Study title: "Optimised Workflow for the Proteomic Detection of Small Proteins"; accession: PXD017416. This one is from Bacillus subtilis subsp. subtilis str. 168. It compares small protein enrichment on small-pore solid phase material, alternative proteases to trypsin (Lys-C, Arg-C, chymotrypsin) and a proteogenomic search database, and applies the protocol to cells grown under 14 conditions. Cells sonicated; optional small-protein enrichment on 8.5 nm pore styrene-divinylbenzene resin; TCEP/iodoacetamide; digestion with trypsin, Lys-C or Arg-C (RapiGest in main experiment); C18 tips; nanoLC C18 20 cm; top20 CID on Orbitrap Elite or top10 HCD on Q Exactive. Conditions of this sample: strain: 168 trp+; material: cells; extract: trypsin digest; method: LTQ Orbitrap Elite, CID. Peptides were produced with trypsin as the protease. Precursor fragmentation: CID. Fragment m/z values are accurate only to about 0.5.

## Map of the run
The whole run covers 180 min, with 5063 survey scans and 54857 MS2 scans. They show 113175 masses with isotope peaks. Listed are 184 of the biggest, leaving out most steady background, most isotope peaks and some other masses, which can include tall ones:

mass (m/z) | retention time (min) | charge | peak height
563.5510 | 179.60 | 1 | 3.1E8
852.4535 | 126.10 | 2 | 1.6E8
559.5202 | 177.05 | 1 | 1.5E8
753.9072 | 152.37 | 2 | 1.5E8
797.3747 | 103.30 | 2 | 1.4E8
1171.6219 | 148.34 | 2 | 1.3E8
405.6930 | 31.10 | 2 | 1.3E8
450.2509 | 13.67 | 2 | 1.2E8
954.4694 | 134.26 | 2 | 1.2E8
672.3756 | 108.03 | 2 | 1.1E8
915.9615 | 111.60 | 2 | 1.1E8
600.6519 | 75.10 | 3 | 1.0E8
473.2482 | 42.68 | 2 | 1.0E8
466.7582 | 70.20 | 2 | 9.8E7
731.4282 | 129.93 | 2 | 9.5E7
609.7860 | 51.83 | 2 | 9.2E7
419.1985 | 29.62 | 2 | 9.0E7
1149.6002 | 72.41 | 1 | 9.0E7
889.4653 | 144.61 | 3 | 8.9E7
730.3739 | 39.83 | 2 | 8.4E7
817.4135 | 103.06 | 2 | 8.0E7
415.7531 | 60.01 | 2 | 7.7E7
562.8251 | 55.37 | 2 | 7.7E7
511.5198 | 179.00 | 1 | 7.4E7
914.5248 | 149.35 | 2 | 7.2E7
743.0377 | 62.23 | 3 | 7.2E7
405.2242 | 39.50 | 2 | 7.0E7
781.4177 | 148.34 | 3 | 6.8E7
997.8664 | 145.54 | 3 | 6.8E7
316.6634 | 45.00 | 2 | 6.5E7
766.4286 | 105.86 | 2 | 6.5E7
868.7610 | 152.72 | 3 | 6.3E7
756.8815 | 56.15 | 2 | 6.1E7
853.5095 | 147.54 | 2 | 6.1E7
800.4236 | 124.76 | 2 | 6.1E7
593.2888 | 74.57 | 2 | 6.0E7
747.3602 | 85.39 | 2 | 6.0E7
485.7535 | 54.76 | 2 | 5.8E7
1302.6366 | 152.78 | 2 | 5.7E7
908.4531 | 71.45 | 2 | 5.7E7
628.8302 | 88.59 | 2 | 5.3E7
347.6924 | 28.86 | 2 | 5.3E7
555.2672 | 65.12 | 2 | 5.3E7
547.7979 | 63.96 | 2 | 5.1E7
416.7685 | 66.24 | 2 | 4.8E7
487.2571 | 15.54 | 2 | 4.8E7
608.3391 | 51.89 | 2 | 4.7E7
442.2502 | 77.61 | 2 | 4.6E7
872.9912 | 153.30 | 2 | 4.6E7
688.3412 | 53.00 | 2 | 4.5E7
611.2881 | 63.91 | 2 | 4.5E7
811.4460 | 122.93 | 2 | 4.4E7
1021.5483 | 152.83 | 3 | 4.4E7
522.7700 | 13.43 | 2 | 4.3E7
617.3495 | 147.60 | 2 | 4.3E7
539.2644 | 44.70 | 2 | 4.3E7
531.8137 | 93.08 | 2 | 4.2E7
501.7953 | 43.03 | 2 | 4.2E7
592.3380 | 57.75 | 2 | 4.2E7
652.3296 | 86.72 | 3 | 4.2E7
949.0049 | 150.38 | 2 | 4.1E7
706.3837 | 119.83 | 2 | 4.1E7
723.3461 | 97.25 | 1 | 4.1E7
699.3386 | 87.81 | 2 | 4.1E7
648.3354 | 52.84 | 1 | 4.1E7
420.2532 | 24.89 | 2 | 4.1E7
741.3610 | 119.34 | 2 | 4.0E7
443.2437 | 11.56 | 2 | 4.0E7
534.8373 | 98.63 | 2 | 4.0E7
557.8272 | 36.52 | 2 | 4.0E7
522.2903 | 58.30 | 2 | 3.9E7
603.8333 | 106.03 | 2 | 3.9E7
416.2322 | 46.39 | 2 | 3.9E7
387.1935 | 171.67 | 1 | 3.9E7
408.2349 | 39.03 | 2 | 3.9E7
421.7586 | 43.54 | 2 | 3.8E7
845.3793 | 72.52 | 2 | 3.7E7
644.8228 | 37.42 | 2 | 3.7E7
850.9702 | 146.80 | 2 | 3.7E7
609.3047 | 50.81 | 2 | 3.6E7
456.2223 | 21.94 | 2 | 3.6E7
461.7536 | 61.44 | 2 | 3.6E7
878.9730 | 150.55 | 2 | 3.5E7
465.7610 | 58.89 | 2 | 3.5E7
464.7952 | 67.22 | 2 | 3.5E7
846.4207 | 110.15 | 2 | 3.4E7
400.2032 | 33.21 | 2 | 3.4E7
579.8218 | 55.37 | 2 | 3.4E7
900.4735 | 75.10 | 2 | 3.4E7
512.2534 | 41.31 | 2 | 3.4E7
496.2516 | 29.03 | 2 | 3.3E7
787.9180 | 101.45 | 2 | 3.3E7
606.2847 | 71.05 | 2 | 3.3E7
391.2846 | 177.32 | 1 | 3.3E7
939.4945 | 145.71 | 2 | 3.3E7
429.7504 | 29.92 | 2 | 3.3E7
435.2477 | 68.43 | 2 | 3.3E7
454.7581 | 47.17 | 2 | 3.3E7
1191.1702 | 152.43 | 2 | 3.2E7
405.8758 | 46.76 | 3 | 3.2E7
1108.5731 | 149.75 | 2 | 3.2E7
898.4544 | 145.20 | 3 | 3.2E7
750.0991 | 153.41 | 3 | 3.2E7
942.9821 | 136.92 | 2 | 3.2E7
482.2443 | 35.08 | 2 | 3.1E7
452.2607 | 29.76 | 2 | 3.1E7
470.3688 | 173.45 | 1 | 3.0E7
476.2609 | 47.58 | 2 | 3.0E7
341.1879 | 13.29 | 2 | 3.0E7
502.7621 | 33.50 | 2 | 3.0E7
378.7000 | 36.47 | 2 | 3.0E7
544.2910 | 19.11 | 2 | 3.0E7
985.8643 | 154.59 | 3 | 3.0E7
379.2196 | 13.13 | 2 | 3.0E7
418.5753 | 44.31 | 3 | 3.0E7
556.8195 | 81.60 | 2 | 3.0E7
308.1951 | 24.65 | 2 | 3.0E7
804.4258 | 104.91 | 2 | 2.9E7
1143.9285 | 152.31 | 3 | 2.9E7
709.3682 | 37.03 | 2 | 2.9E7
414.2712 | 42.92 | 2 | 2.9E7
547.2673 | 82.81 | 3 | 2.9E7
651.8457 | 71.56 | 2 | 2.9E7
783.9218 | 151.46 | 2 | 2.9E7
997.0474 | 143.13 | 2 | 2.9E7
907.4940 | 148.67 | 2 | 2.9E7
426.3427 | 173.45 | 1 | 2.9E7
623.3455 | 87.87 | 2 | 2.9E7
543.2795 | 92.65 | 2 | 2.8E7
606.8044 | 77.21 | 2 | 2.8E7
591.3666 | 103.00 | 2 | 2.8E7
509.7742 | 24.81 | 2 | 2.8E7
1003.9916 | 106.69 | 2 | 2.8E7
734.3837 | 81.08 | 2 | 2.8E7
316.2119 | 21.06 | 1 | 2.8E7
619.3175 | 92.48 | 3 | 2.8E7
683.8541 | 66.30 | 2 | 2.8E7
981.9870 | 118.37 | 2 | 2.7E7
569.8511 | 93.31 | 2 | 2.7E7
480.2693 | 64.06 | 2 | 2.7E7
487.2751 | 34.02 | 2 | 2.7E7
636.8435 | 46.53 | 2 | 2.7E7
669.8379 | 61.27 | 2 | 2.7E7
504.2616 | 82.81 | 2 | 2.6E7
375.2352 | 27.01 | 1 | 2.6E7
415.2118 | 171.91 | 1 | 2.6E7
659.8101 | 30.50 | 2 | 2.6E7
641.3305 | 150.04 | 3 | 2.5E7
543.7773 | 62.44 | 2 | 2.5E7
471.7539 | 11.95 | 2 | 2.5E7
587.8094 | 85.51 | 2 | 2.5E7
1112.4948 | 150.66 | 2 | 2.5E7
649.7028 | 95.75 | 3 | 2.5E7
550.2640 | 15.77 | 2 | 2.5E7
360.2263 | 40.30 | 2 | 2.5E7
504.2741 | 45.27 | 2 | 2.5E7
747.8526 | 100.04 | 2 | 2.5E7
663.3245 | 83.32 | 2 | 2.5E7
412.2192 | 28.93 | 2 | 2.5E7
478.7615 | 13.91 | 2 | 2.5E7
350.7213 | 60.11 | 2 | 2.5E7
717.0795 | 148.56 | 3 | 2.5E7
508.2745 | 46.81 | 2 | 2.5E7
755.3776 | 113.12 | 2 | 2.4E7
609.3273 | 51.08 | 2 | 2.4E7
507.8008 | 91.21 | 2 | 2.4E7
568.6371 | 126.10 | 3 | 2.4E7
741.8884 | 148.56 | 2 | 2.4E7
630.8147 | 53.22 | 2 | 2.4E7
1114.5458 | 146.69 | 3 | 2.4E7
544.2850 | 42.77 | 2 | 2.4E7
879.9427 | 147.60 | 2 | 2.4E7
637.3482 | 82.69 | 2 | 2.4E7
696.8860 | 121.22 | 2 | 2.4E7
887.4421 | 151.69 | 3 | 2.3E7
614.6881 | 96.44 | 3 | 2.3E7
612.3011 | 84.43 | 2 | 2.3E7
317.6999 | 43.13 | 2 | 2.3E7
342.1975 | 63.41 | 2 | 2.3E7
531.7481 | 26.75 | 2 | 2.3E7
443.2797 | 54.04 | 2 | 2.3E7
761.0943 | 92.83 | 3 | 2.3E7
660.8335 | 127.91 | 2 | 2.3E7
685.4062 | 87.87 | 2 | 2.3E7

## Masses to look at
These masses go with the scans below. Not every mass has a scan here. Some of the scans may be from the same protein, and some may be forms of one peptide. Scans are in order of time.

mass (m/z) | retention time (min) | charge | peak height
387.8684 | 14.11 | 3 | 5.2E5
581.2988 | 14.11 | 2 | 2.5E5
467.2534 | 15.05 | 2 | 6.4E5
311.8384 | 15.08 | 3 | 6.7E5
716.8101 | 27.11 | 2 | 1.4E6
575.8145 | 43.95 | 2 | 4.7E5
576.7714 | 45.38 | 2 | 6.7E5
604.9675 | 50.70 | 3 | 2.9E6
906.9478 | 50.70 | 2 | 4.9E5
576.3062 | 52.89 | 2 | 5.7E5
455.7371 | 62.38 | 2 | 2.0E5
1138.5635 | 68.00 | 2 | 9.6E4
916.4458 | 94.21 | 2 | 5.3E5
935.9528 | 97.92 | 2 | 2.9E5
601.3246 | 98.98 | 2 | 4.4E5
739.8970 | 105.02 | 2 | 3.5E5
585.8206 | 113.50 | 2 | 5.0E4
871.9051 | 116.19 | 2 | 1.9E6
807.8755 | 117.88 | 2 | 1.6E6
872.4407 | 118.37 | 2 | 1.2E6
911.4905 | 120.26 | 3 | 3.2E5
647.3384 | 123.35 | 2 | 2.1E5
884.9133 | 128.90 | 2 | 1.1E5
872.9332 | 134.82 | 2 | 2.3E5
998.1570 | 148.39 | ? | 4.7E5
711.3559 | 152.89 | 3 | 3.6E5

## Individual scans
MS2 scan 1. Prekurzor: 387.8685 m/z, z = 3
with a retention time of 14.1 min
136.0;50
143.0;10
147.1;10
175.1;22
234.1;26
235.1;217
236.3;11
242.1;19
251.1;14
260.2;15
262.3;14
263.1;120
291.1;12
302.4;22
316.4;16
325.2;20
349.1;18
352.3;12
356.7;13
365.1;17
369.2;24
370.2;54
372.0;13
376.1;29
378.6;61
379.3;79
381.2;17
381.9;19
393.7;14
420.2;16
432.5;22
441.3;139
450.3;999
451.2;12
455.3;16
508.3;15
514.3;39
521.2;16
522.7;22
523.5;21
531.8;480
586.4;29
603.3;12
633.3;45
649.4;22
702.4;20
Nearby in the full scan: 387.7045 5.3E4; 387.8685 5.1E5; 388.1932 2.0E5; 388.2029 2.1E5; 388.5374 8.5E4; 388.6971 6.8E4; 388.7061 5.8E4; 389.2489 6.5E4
Fragment annotation: 175.1 y3^2+ +SDK, 649.4 y6 +QTA, 450.3 y8^2+ +LH, 531.8 y9^2+ +Y, 263.1 b2 +VY, 376.1 b3 +L, 441.3 y8-18^2+, 522.7 y9-18^2+, 235.1 a2, 136.0 Imm-Y
Call: VYLHQTASDK [firm]

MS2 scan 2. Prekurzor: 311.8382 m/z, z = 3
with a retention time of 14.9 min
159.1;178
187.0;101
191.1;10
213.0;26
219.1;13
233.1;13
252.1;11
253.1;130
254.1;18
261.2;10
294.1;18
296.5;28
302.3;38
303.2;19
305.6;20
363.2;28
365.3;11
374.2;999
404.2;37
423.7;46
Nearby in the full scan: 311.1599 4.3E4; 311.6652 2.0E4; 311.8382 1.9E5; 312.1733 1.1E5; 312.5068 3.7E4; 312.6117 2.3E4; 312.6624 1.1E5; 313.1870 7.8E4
Fragment annotation: 374.2 y6^2+, 423.7 y7^2+ +V, 187.0 b2 +SV, 302.3 b3 +D, 159.1 a2
Call: SVDESLKR [firm]

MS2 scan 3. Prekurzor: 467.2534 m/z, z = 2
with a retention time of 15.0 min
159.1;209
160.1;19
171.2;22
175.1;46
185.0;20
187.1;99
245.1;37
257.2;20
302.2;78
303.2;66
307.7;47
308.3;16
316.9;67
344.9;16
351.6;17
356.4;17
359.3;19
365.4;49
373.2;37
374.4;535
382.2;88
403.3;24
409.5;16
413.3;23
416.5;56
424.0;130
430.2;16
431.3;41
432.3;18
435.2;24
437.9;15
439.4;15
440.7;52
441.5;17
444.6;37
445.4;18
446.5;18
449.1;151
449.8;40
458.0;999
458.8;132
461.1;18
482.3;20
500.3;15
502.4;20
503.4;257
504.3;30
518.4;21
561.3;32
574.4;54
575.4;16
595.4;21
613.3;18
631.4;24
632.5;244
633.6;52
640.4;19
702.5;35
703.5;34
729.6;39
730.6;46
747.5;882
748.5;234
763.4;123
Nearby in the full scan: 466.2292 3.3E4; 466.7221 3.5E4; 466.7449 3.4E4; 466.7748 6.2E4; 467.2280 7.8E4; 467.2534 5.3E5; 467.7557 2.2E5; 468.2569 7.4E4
Same neutral mass as scan 2, at another charge and at about the same time. Shared peaks include that scan's b2, b3, y6^2+ and y7^2+.
Fragment annotation: 175.1 y1 +R, 416.5 y3 +LK, 503.4 y4 +S, 632.5 y5 +E, 747.5 y6 +D, 374.4 y6^2+, 424.0 y7^2+ +V, 187.1 b2 +SV, 302.2 b3 +D, 431.3 b4 +E, 518.4 b5 +S, 631.4 b6 +L, 729.6 y6-18, 413.3 b4-18, 159.1 a2, 458.0 parent-18^2+, 504.3 y4 M+1, 633.6 y5 M+1, 748.5 y6 M+1
Call: SVDESLKR [firm]

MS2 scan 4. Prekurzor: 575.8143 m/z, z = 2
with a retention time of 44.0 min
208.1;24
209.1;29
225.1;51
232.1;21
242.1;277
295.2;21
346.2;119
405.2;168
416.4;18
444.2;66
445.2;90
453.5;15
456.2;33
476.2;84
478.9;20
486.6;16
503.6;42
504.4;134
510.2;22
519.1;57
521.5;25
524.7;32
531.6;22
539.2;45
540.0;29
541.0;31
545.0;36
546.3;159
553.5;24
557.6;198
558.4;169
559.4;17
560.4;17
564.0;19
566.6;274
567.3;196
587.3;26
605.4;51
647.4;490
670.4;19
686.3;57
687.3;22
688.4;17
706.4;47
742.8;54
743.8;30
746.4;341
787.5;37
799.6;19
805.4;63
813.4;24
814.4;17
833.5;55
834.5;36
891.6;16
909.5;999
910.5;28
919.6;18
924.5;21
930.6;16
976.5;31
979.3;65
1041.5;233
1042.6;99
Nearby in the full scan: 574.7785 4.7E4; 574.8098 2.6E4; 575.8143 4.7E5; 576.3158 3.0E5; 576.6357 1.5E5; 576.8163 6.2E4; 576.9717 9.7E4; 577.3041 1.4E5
Fragment annotation: 232.1 y2 +GR, 346.2 y3 +N, 445.2 y4 +V, 546.3 y5 +T, 647.4 y6 +T, 746.4 y7 +V, 909.5 y8 +Y, 242.1 b2 +LQ, 405.2 b3 +Y, 504.4 b4 +V, 605.4 b5 +T, 706.4 b6 +T, 805.4 b7 +V, 976.5 b9 +NG, 225.1 b2-17, 587.3 b5-18, 787.5 b7-18, 476.2 a4, 910.5 y8 M+1
Call: LQYVTTVNGR [firm]

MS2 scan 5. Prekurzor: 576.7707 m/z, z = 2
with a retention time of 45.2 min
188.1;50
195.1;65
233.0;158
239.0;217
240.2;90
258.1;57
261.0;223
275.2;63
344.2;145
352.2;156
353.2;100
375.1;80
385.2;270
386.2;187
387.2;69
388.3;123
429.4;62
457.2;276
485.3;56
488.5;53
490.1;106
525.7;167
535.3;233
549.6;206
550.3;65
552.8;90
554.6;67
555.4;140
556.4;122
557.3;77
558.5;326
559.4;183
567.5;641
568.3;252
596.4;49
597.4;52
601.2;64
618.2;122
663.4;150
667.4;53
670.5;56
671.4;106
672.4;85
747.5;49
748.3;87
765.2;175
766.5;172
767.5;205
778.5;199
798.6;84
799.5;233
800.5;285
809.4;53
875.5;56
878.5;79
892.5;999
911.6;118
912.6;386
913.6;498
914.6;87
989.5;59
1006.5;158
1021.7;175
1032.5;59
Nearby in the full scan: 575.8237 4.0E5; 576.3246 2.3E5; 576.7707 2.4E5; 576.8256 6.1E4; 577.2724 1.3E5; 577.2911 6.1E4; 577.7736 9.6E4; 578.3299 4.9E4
Fragment annotation: 275.2 y2 +QK, 388.3 y3 +L, 535.3 y4 +F, 663.4 y5 +Q, 778.5 y6 +D, 892.5 y7 +N, 1021.7 y8 +E, 261.0 b2 +ME, 375.1 b3 +N, 490.1 b4 +D, 618.2 b5 +Q, 765.2 b6 +F, 878.5 b7 +L, 1006.5 b8 +Q, 258.1 y2-17, 875.5 y7-17, 601.2 b5-17, 748.3 b6-17, 989.5 b8-17, 233.0 a2, 567.5 parent-18^2+
Call: MENDQFLQK [firm]

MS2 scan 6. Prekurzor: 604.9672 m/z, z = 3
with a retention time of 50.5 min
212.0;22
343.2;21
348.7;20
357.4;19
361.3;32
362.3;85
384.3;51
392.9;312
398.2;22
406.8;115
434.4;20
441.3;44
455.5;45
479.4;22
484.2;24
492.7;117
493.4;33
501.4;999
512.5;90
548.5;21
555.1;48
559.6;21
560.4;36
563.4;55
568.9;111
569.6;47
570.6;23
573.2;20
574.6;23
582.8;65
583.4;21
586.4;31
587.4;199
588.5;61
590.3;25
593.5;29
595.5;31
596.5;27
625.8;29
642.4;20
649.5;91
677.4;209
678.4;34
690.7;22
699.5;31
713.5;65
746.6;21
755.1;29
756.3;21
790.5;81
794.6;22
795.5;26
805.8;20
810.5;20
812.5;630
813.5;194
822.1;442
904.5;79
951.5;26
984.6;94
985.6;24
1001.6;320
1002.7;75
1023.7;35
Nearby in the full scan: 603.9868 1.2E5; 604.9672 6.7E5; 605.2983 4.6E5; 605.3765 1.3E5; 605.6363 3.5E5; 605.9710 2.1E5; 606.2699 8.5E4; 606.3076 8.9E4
Fragment annotation: 563.4 y5, 677.4 y6 +N, 790.5 y7 +L, 904.5 y8 +N, 1001.6 y9 +P, 501.4 y9^2+, 822.1 y15^2+, 649.5 b7, 812.5 b8 +Y, 406.8 b8^2+, 455.5 b9^2+ +P, 1023.7 b10 +N, 512.5 b10^2+, 568.9 b11^2+ +L, 755.1 b14^2+ +NEE, 984.6 y9-17, 795.5 b8-17, 678.4 y6 M+1, 813.5 b8 M+1, 985.6 y9-17 M+1, 1002.7 y9 M+1
Call: AVGGHNLYPNLNEETGK [firm]

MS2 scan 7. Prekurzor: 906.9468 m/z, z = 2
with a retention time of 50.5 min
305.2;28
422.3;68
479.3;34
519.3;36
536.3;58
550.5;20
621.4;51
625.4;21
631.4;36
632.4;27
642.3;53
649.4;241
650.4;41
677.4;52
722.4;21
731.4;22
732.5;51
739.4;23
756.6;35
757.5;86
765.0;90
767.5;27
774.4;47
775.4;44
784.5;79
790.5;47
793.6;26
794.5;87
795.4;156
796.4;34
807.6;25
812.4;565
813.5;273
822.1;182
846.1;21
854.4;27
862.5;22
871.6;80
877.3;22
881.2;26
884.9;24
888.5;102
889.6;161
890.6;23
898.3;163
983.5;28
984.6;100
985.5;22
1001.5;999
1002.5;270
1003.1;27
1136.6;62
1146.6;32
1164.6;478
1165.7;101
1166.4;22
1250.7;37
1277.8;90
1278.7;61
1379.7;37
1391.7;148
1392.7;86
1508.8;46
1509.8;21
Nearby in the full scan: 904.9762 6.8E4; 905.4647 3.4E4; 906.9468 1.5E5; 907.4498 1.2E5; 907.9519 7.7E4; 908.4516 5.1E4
Same neutral mass as scan 6, in a different charge state and at about the same time. Shared peaks include that scan's b7, b8, y6, y7, y9 and y15^2+.
Fragment annotation: 305.2 y3 +TGK, 677.4 y6 +NEE, 790.5 y7 +L, 1001.5 y9 +PN, 1164.6 y10 +Y, 1277.8 y11 +L, 1391.7 y12 +N, 765.0 y13^2+ +H, 793.6 y14^2+ +G, 822.1 y15^2+ +G, 871.6 y16^2+ +V, 422.3 b5, 536.3 b6 +N, 649.4 b7 +L, 812.4 b8 +Y, 1136.6 b11 +PNL, 1250.7 b12 +N, 1379.7 b13 +E, 1508.8 b14 +E, 983.5 y9-18, 984.6 y9-17, 1146.6 y10-18, 519.3 b6-17, 631.4 b7-18, 794.5 b8-18, 795.4 b8-17, 621.4 a7, 898.3 parent-18^2+, 650.4 b7 M+1, 796.4 b8-17 M+1, 813.5 b8 M+1, 985.5 y9-17 M+1, 1002.5 y9 M+1, 1165.7 y10 M+1, 1278.7 y11 M+1, 1392.7 y12 M+1, 1509.8 b14 M+1
Call: AVGGHNLYPNLNEETGK [firm]

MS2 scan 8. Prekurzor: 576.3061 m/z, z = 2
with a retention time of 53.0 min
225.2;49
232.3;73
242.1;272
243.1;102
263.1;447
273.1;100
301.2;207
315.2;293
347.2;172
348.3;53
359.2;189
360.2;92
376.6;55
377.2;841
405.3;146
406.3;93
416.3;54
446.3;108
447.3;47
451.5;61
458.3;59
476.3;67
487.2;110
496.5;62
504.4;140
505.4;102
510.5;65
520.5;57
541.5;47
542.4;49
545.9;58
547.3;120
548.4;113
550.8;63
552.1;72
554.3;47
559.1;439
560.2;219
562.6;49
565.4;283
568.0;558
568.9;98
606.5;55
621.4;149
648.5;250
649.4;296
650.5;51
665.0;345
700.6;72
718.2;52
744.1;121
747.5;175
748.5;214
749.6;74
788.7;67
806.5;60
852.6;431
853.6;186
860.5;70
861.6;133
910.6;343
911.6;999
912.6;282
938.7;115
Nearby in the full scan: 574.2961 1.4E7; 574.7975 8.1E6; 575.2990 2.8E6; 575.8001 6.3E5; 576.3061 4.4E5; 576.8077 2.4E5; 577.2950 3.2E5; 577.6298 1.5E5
Compared with scan 4, the neutral mass is about 0.98 Da heavier. Shared peaks include scan 4's b2, b3, b4 and y2.
Fragment annotation: 232.3 y2 +GR, 347.2 y3 +N[Deamidated], 446.3 y4 +V, 547.3 y5 +T, 648.5 y6 +T, 747.5 y7 +V, 910.6 y8 +Y, 242.1 b2 +LQ, 405.3 b3 +Y, 504.4 b4 +V, 225.2 b2-17, 487.2 b4-17, 377.2 a3, 476.3 a4
Call: LQYVTTVN[Deamidated]GR [good]

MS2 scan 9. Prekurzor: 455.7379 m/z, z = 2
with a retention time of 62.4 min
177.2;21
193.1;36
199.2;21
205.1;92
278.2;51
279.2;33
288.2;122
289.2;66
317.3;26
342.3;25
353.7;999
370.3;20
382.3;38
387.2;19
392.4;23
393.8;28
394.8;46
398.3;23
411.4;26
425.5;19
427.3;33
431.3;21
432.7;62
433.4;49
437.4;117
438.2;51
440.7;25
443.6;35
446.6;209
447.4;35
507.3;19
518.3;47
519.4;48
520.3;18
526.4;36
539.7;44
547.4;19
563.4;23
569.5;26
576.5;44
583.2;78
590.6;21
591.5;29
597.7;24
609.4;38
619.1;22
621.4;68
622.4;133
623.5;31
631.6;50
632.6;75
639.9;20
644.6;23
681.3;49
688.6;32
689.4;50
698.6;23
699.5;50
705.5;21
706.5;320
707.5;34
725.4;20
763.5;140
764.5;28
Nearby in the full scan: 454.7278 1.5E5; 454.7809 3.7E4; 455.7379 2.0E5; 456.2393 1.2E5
Fragment annotation: 317.3 y3 +LGK, 609.4 y5 +YE, 706.5 y6 +P, 353.7 y6^2+, 763.5 y7 +G, 205.1 b2 +FG, 177.2 a2, 437.4 a4
Call: FGPYELGK [firm]

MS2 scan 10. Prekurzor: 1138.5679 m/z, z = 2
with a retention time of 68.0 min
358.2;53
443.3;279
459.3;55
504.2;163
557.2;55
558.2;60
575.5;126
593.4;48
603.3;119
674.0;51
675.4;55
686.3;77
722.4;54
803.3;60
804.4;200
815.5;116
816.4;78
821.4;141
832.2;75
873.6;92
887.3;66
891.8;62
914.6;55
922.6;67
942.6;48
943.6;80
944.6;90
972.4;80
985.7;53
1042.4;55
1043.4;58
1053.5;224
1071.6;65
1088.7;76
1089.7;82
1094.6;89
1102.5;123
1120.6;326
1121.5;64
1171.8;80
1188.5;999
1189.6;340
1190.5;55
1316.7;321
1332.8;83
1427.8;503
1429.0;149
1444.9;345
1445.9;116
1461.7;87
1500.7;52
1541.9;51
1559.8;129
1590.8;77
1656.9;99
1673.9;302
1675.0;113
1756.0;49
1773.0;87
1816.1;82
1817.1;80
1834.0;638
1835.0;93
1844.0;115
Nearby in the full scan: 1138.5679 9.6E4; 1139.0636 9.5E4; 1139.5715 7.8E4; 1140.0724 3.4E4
Fragment annotation: 443.3 y4, 686.3 y6 +NE, 944.6 y8 +EE, 1188.5 y10 +PF, 1316.7 y11 +K, 1444.9 y12 +Q, 1559.8 y13 +D, 1673.9 y14 +N, 1773.0 y15 +V, 1844.0 y16 +A, 922.6 y16^2+, 1053.5 y18^2+ +YV, 504.2 b5, 603.3 b6 +V, 1088.7 b10, 593.4 b11^2+ +P, 1332.8 b12 +F, 1461.7 b13 +E, 1590.8 b14 +E, 1834.0 b16 +NE, 1427.8 y12-17, 1541.9 y13-18, 1656.9 y14-17, 942.6 b9-18, 943.6 b9-17, 1071.6 b10-17, 575.5 a6, 804.4 a8, 815.5 y7 or b8-17, 1189.6 y10 M+1, 1429.0 y12-17 M+1, 1445.9 y12 M+1, 1675.0 y14 M+1, 1835.0 b16 M+1
Call: GIYVAVNDQKPFEENEPAQK [firm]

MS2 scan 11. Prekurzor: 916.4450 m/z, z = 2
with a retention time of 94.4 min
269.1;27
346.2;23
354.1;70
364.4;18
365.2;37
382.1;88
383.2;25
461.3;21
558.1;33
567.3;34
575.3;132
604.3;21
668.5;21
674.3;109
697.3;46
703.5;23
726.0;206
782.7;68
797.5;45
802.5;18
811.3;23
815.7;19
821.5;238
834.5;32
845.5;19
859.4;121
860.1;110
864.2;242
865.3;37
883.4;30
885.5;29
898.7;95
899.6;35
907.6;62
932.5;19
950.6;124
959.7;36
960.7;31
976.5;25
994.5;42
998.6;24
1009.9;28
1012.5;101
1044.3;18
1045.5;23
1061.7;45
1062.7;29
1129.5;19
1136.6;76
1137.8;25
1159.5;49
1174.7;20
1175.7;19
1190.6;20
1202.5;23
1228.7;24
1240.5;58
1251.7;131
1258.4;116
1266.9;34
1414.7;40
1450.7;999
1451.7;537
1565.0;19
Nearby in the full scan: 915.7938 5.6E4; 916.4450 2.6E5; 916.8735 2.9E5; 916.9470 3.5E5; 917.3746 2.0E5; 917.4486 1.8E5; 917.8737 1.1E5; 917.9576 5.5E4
Fragment annotation: 604.3 y5, 703.5 y6 +V, 834.5 y7 +M, 1061.7 y9 +NI, 1190.6 y10 +E, 1450.7 y12 +PY, 726.0 y12^2+, 782.7 y13^2+ +I, 859.4 y15^2+ +PG, 269.1 b3 +NPG, 382.1 b4 +I, 885.5 b8, 998.6 b9 +I, 1129.5 b10 +M, 1228.7 b11 +V, 364.4 b4-18, 365.2 b4-17, 461.3 b5-18, 354.1 a4, 907.6 parent-18^2+, 383.2 b4 M+1, 1062.7 y9 M+1, 1451.7 y12 M+1
Call: NPGIPYENIMVQEAEK [firm]

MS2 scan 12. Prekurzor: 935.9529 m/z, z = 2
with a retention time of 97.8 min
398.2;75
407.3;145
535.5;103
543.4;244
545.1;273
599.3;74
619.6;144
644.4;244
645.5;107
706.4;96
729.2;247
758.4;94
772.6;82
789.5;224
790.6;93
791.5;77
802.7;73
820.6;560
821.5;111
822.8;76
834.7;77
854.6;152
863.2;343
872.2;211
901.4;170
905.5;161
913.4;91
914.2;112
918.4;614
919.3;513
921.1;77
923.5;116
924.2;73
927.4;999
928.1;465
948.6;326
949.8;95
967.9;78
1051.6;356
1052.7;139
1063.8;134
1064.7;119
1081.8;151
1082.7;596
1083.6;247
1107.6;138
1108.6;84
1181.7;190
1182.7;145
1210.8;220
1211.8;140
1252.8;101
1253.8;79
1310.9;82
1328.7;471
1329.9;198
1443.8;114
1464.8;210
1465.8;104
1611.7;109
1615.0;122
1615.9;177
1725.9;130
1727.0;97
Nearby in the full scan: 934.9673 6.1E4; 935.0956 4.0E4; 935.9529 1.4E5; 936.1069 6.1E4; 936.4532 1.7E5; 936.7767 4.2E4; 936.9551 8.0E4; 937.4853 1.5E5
Fragment annotation: 407.3 y3 +FLK, 619.6 y5 +PD, 706.4 y6 +S, 820.6 y7 +N, 1082.7 y9 +FD, 1181.7 y10 +V, 1328.7 y11 +F, 1443.8 y12 +D, 1615.0 y14 +GN, 872.2 y15^2+ +Q, 543.4 b5, 789.5 b7 +FV, 1051.6 b9 +FD, 1252.8 b11 +NS, 1464.8 b13 +PD, 1611.7 b14 +F, 802.7 y7-18, 1725.9 y15-17, 772.6 b7-17, 863.2 b15^2+ or y15-18^2+, 927.4 parent-18^2+, 790.6 b7 M+1, 821.5 y7 M+1, 1052.7 b9 M+1, 1083.6 y9 M+1, 1182.7 y10 M+1, 1253.8 b11 M+1, 1329.9 y11 M+1, 1465.8 b13 M+1, 1727.0 y15-17 M+1
Call: KQGNDFVFDNSPDFLK [firm]

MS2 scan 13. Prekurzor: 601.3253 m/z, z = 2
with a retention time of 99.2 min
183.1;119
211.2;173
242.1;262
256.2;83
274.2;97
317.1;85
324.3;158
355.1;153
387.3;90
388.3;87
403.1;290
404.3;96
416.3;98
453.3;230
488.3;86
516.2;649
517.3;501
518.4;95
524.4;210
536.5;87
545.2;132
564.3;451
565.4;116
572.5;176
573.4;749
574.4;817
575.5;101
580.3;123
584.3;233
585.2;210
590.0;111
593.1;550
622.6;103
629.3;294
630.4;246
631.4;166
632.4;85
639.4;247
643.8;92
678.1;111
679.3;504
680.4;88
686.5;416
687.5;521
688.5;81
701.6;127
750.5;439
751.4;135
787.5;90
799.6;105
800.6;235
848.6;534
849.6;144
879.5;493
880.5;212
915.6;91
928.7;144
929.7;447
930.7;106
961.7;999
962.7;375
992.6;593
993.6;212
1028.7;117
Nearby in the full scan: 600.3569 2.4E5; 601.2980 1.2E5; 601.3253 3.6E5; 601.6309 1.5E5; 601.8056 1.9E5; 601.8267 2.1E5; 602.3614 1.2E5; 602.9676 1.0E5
Fragment annotation: 387.3 y3 +VLR, 573.4 y5 +GE, 686.5 y6 +I, 799.6 y7 +L, 928.7 y8 +E, 274.2 b2 +[Carbamidomethyl]-SE, 403.1 b3 +E, 629.3 b5 +LI, 256.2 b2-18, 488.3 a4, 516.2 y4 or b4, 593.1 parent-17^2+, 404.3 b3 M+1
Call: [Carbamidomethyl]-SEELIGEVLR [tentative] / SE[Carbamidomethyl]ELIGEVLR [speculative]

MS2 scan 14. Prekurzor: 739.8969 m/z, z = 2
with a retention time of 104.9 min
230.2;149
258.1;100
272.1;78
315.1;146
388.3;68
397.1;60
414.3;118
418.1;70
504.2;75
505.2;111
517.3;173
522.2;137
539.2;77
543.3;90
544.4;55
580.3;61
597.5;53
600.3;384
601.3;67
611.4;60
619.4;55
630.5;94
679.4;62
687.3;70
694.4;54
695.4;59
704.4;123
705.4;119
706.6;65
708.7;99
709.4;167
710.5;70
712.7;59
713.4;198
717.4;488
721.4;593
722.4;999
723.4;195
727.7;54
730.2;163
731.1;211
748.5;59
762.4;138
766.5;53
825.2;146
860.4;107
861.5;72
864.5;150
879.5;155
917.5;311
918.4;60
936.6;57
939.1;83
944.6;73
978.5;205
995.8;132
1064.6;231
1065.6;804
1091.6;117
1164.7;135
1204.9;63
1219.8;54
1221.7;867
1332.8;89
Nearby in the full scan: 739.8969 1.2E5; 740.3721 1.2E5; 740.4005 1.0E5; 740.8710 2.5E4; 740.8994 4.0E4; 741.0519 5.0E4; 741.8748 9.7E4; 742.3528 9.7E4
Fragment annotation: 388.3 y3 +QLK, 517.3 y4 +E, 630.5 y5 +L, 717.4 y6 +S, 864.5 y7 +F, 978.5 y8 +N, 1065.6 y9 +S, 1164.7 y10 +V, 1221.7 y11 +G, 611.4 y11^2+, 258.1 b2 +[Carbamidomethyl]-SI, 315.1 b3 +G, 414.3 b4 +V, 762.4 b7 +SNF, 1091.6 b10 +SLE, 1219.8 b11 +Q, 1332.8 b12 +L, 944.6 b9-18, 230.2 a2, 731.1 parent-18^2+
Call: [Carbamidomethyl]-SIGVSNFSLEQLK [tentative]

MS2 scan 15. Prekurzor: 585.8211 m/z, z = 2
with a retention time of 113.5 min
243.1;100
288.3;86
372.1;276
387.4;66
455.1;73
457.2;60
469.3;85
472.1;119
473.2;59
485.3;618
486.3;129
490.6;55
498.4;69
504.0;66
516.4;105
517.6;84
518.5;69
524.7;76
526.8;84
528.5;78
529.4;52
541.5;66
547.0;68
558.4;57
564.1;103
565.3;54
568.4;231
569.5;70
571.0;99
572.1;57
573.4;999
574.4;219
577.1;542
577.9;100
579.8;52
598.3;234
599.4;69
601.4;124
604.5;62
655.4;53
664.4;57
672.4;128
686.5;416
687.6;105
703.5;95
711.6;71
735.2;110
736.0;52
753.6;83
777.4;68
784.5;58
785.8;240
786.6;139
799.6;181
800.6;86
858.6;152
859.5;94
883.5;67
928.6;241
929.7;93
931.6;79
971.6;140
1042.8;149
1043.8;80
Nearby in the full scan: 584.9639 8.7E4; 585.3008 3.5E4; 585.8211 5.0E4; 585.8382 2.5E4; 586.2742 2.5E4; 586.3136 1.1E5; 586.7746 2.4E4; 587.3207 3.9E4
Fragment annotation: 288.3 y2 +LR, 387.4 y3 +V, 516.4 y4 +E, 573.4 y5 +G, 686.5 y6 +I, 799.6 y7 +L, 928.6 y8 +E, 243.1 b2 +[Delta:H(2)C(2)]-SE, 372.1 b3 +E, 485.3 b4 +L, 598.3 b5 +I, 655.4 b6 +G, 784.5 b7 +E, 883.5 b8 +V, 498.4 y4-18, 457.2 a4, 577.1 parent-18^2+, 486.3 b4 M+1, 574.4 y5 M+1, 599.4 b5 M+1, 687.6 y6 M+1, 800.6 y7 M+1, 929.7 y8 M+1
Call: [Delta:H(2)C(2)]-SEELIGEVLR [good]

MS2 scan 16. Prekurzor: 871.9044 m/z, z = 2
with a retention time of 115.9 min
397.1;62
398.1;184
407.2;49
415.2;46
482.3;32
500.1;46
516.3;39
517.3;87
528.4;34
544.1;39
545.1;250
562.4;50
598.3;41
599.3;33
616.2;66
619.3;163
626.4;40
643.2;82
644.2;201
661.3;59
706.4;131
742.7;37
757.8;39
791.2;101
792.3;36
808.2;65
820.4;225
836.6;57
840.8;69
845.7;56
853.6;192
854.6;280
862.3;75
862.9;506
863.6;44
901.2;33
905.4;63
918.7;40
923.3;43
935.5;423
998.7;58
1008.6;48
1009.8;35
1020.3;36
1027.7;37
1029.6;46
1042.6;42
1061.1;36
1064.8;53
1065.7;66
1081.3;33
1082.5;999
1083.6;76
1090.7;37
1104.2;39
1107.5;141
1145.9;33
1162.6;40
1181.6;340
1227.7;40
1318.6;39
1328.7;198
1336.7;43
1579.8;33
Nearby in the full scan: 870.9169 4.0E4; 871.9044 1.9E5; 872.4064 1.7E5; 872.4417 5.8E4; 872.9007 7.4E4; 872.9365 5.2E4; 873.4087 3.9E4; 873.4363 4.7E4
Compared with scan 12, this peptide measures about 128.10 Da lighter. Recurring here: that scan's y3, y5, y6, y7, y9, y10 and y11. Moved by the same mass: that scan's b5 to 415.2 (b4 here), b7 to 661.3 (b6 here), b9 to 923.3 (b8 here).
Fragment annotation: 407.2 y3 +FLK, 619.3 y5 +PD, 706.4 y6 +S, 820.4 y7 +N, 935.5 y8 +D, 1082.5 y9 +F, 1181.6 y10 +V, 1328.7 y11 +F, 415.2 b4, 562.4 b5 +F, 661.3 b6 +V, 923.3 b8 +FD, 397.1 b4-18, 398.1 b4-17, 545.1 b5-17, 643.2 b6-18, 644.2 b6-17, 791.2 b7-17, 905.4 b8-18, 1107.5 b10-17, 1318.6 b12-18, 1579.8 b14-17, 862.9 parent-18^2+, 792.3 b7-17 M+1, 1083.6 y9 M+1
Call: QGNDFVFDNSPDFLK [firm]

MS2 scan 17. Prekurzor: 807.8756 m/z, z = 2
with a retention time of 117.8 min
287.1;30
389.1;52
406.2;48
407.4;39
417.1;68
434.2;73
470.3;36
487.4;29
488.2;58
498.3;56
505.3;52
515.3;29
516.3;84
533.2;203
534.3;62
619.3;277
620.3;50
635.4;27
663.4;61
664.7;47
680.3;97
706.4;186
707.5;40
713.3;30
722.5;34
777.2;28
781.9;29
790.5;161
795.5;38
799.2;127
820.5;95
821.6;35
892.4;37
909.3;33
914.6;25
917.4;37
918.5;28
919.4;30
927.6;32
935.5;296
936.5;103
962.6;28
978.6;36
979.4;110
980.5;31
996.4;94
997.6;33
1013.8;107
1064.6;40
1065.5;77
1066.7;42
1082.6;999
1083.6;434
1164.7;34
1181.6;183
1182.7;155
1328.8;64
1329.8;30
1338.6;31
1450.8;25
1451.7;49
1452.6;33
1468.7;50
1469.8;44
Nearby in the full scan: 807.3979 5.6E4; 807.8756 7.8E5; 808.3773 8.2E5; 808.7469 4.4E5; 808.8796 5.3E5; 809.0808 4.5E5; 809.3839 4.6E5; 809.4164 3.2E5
Against scan 16, the neutral mass is about 128.06 Da lighter. Recurring here: scan 16's y5, y6, y7, y8, y9, y10 and y11. Shifted by that mass: that scan's b4 to 287.1 (b3 here), b5 to 434.2 (b4 here), b6 to 533.2 (b5 here), b8 to 795.5 (b7 here).
Fragment annotation: 619.3 y5, 706.4 y6 +S, 820.5 y7 +N, 935.5 y8 +D, 1082.6 y9 +F, 1181.6 y10 +V, 1328.8 y11 +F, 722.5 y12^2+ +D, 287.1 b3 +GND, 434.2 b4 +F, 533.2 b5 +V, 680.3 b6 +F, 795.5 b7 +D, 909.3 b8 +N, 996.4 b9 +S, 1468.7 b13, 1064.6 y9-18, 417.1 b4-17, 515.3 b5-18, 516.3 b5-17, 663.4 b6-17, 892.4 b8-17, 978.6 b9-18, 979.4 b9-17, 1338.6 b12-17, 1450.8 b13-18, 1451.7 b13-17, 406.2 a4, 799.2 parent-18^2+, 534.3 b5 M+1, 620.3 y5 M+1, 707.5 y6 M+1, 821.6 y7 M+1, 936.5 y8 M+1, 980.5 b9-17 M+1, 997.6 b9 M+1, 1083.6 y9 M+1, 1182.7 y10 M+1, 1329.8 y11 M+1, 1452.6 b13-17 M+1, 1469.8 b13 M+1
Call: GNDFVFDNSPDFLK [firm]

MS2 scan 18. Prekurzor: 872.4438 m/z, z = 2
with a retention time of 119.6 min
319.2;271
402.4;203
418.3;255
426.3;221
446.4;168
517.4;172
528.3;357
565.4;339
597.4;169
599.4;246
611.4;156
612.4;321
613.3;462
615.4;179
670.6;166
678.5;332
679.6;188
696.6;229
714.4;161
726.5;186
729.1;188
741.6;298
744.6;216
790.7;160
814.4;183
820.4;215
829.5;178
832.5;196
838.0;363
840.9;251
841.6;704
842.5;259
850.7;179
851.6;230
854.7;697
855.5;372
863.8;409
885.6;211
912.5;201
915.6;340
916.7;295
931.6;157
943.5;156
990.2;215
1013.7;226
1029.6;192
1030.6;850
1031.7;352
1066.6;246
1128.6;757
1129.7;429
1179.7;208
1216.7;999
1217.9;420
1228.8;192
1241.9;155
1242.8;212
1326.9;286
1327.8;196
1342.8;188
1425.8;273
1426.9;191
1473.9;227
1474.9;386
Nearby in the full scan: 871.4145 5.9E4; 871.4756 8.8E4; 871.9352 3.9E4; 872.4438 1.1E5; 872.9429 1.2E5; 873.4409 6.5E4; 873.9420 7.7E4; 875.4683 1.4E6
Fragment annotation: 402.4 y4, 565.4 y5 +Y, 678.5 y6 +I, 841.6 y7 +Y, 912.5 y8 +A, 1013.7 y9 +T, 1128.6 y10 +D, 1241.9 y11 +L, 1473.9 y13 +TM, 832.5 b8, 1066.6 b10 +AY, 1179.7 b11 +I, 1342.8 b12 +Y, 599.4 b6-17, 714.4 b7-17, 814.4 b8-18, 885.6 b9-18, 863.8 parent-18^2+, 679.6 y6 M+1, 842.5 y7 M+1, 1129.7 y10 M+1
Call: NGVTMLDTAYIYGIGR [firm]

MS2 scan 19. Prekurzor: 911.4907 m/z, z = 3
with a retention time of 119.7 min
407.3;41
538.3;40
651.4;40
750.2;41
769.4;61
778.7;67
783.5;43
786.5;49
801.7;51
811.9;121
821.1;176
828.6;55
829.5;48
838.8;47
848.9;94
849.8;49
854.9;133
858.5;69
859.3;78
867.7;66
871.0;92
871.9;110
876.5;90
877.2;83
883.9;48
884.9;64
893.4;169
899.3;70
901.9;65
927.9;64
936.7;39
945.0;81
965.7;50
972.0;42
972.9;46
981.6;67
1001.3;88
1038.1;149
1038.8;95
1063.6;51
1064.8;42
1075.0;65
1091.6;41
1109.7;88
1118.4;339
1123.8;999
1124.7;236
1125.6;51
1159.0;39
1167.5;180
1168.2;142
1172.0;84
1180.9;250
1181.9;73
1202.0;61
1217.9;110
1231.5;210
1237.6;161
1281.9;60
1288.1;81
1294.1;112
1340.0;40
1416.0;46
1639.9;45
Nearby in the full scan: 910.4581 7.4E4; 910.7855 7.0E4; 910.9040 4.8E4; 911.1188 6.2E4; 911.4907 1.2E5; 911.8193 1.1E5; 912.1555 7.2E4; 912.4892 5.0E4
Fragment annotation: 828.6 y7, 965.7 y8 +H, 876.5 y15^2+, 945.0 y16^2+ +H, 1038.1 y18^2+ +GE, 1118.4 y19^2+ +C[Carbamidomethyl], 1167.5 y20^2+ +V, 1281.9 y22^2+ +EV, 854.9 y22^3+, 981.6 b9, 1639.9 b15, 1123.8 b20^2+, 1180.9 b21^2+ +I, 1237.6 b22^2+ +L, 1294.1 b23^2+ +I, 1172.0 b21-18^2+ or b21-17^2+
Call: GIEVVC[Carbamidomethyl]GEHPVSLFDQHQITILIK [firm]

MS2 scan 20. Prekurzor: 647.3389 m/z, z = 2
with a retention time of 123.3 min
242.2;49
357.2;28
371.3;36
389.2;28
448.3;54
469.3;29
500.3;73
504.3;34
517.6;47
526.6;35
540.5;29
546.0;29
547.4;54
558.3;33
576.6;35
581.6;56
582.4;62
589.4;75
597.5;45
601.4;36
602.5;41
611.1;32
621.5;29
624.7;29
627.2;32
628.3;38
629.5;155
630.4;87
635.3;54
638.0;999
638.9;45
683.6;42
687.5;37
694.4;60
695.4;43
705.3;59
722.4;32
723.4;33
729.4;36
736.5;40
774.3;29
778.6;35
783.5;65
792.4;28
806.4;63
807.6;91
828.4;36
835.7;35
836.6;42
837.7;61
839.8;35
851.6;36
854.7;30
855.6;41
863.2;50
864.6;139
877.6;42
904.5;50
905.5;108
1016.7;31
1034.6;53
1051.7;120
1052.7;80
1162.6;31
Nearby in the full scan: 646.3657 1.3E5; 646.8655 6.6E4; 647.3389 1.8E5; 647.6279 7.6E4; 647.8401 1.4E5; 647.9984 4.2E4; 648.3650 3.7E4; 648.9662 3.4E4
Fragment annotation: 389.2 y3 +EQL, 589.4 y5 +SL, 736.5 y6 +F, 357.2 b4, 558.3 b6 +SN, 705.3 b7 +F, 792.4 b8 +S, 905.5 b9 +L, 1034.6 b10 +E, 1162.6 b11 +Q, 242.2 y2-18, 371.3 y3-18, 687.5 b7-18, 774.3 b8-18, 1016.7 b10-18, 638.0 parent-18^2+
Call: SIGVSNFSLEQL [firm]

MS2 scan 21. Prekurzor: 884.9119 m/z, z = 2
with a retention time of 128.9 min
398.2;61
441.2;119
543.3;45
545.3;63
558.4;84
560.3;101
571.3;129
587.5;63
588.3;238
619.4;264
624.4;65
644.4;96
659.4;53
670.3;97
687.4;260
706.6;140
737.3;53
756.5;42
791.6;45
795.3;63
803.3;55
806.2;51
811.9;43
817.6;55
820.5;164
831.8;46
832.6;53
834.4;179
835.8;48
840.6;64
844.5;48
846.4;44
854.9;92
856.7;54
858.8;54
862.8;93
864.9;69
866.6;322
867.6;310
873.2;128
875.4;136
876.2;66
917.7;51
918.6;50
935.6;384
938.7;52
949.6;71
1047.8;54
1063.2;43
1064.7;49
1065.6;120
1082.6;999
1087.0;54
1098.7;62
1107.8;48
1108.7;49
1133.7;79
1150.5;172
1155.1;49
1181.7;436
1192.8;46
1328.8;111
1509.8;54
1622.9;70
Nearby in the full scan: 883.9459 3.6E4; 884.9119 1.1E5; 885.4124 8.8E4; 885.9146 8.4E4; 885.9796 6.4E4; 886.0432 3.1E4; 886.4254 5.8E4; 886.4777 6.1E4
Compared with scan 16, the neutral mass is about 26.01 Da heavier. Shared peaks include that scan's y5, y6, y7, y8, y9, y10 and y11. Moved by the same mass: scan 16's b4 to 441.2, b5 to 588.3, b6 to 687.4, b8 to 949.6.
Fragment annotation: 619.4 y5, 706.6 y6 +S, 820.5 y7 +N, 935.6 y8 +D, 1082.6 y9 +F, 1181.7 y10 +V, 1328.8 y11 +F, 441.2 b4, 588.3 b5 +F, 687.4 b6 +V, 834.4 b7 +F, 949.6 b8 +D, 1150.5 b10 +NS, 1509.8 b13 +PDF, 1622.9 b14 +L, 1064.7 y9-18, 1065.6 y9-17, 571.3 b5-17, 670.3 b6-17, 817.6 b7-17, 1133.7 b10-17, 560.3 a5, 659.4 a6
Call: [Delta:H(2)C(2)]-QGNDFVFDNSPDFLK [good]

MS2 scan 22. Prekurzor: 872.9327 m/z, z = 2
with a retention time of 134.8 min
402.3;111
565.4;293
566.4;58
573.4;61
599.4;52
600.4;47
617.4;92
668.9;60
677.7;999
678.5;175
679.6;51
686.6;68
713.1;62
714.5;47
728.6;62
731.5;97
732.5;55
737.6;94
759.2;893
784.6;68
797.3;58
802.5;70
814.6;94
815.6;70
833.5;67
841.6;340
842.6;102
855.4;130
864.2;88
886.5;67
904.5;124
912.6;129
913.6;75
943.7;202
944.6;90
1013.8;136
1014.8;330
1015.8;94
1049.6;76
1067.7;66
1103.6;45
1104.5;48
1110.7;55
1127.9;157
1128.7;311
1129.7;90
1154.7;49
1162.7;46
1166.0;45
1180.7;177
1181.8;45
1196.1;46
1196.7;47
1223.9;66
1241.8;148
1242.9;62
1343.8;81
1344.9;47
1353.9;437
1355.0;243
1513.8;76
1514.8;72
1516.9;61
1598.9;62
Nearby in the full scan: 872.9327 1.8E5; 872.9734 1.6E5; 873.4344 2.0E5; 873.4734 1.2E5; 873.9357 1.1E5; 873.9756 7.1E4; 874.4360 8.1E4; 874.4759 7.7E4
Compared with scan 18, this peptide measures about 0.98 Da heavier. Shared peaks include scan 18's y4, y5, y6, y7, y8, y9, y10 and y11.
Fragment annotation: 402.3 y4, 565.4 y5 +Y, 678.5 y6 +I, 841.6 y7 +Y, 912.6 y8 +A, 1013.8 y9 +T, 1128.7 y10 +D, 1241.8 y11 +L, 737.6 y13^2+ +TM, 617.4 b6, 732.5 b7 +D, 833.5 b8 +T, 904.5 b9 +A, 1067.7 b10 +Y, 1180.7 b11 +I, 1343.8 b12 +Y, 1513.8 b14 +GI, 1110.7 y10-18, 1223.9 y11-18, 599.4 b6-18, 714.5 b7-18, 886.5 b9-18, 1049.6 b10-18, 1162.7 b11-18, 864.2 parent-18^2+, 566.4 y5 M+1, 679.6 y6 M+1, 842.6 y7 M+1, 913.6 y8 M+1, 1129.7 y10 M+1, 1181.8 b11 M+1, 1242.9 y11 M+1, 1344.9 b12 M+1, 1514.8 b14 M+1
Call: N[Deamidated]GVTMLDTAYIYGIGR [firm]

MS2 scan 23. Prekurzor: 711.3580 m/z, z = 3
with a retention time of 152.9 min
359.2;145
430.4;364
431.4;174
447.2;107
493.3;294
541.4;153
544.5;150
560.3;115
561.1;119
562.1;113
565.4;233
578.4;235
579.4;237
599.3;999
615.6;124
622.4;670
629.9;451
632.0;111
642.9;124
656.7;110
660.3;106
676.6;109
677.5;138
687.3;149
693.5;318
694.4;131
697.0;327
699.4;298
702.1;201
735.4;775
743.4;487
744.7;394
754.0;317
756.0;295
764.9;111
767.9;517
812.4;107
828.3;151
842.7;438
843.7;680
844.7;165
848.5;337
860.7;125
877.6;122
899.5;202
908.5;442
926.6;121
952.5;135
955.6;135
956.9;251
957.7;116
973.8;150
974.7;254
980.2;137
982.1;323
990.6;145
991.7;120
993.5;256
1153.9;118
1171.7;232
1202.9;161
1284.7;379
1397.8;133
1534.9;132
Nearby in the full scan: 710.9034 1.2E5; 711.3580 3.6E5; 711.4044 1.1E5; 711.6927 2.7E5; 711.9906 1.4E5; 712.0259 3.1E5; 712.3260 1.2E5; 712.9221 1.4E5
Fragment annotation: 493.3 y3 +WC[Carbamidomethyl]K, 622.4 y4 +E, 735.4 y5 +I, 848.5 y6 +I, 974.7 y16^2+, 541.4 b5, 1171.7 b11, 1284.7 b12 +L, 642.9 b12^2+, 1397.8 b13 +I, 699.4 b13^2+, 756.0 b14^2+ +I, 993.5 b17^2+ +EWC[Carbamidomethyl]
Call: ALEQVESALDDLIIEWC[Carbamidomethyl]K [good]

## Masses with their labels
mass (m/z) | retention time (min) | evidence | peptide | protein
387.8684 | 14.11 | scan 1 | VYLHQTASDK | murD
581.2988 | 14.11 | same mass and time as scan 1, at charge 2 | VYLHQTASDK | murD
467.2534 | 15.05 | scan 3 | SVDESLKR | iolS
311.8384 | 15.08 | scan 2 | SVDESLKR | iolS
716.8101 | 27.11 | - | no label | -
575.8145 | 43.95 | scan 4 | LQYVTTVNGR | murD
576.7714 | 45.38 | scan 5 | MENDQFLQK | murD
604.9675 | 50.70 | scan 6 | AVGGHNLYPNLNEETGK | iolS
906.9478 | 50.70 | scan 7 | AVGGHNLYPNLNEETGK | iolS
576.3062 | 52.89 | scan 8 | LQYVTTVN[Deamidated]GR | murD
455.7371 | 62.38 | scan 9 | FGPYELGK | ypbG
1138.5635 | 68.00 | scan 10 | GIYVAVNDQKPFEENEPAQK | murD
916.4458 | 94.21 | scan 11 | NPGIPYENIMVQEAEK | murD
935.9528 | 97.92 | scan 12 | KQGNDFVFDNSPDFLK | iolS
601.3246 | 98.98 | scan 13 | [Carbamidomethyl]-SEELIGEVLR (only a guess) | iolS, if the peptide is right
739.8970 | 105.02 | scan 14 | [Carbamidomethyl]-SIGVSNFSLEQLK (uncertain) | iolS, if the peptide is right
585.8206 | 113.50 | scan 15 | [Delta:H(2)C(2)]-SEELIGEVLR | iolS
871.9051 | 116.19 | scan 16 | QGNDFVFDNSPDFLK | iolS
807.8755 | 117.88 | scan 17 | GNDFVFDNSPDFLK | iolS
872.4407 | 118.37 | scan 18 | NGVTMLDTAYIYGIGR | iolS
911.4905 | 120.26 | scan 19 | GIEVVC[Carbamidomethyl]GEHPVSLFDQHQITILIK | murD
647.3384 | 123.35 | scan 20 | SIGVSNFSLEQL | iolS
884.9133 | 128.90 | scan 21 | [Delta:H(2)C(2)]-QGNDFVFDNSPDFLK | iolS
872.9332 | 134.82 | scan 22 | N[Deamidated]GVTMLDTAYIYGIGR | iolS
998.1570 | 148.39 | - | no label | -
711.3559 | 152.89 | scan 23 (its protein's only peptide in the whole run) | ALEQVESALDDLIIEWC[Carbamidomethyl]K | yrvC (rests on one peptide)

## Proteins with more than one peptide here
- Scans 1, 4, 5, 8, 10, 11 and 19: 6 peptides of UDP-N-acetylmuramoylalanine--D-glutamate ligase (murD, Q03522). These scans cover residues 1-9, 32-51, 56-95, 211-220 and 316-325 of its 451 residues.
- Scans 2, 3, 6, 7, 12, 15, 16, 17, 18, 20, 21 and 22: 8 peptides of Aldo-keto reductase IolS (iolS, P46336). These scans cover residues 22-38, 47-72, 89-104, 106-113 and 151-162 of its 310 residues. Scans 13 and 14 may belong here too.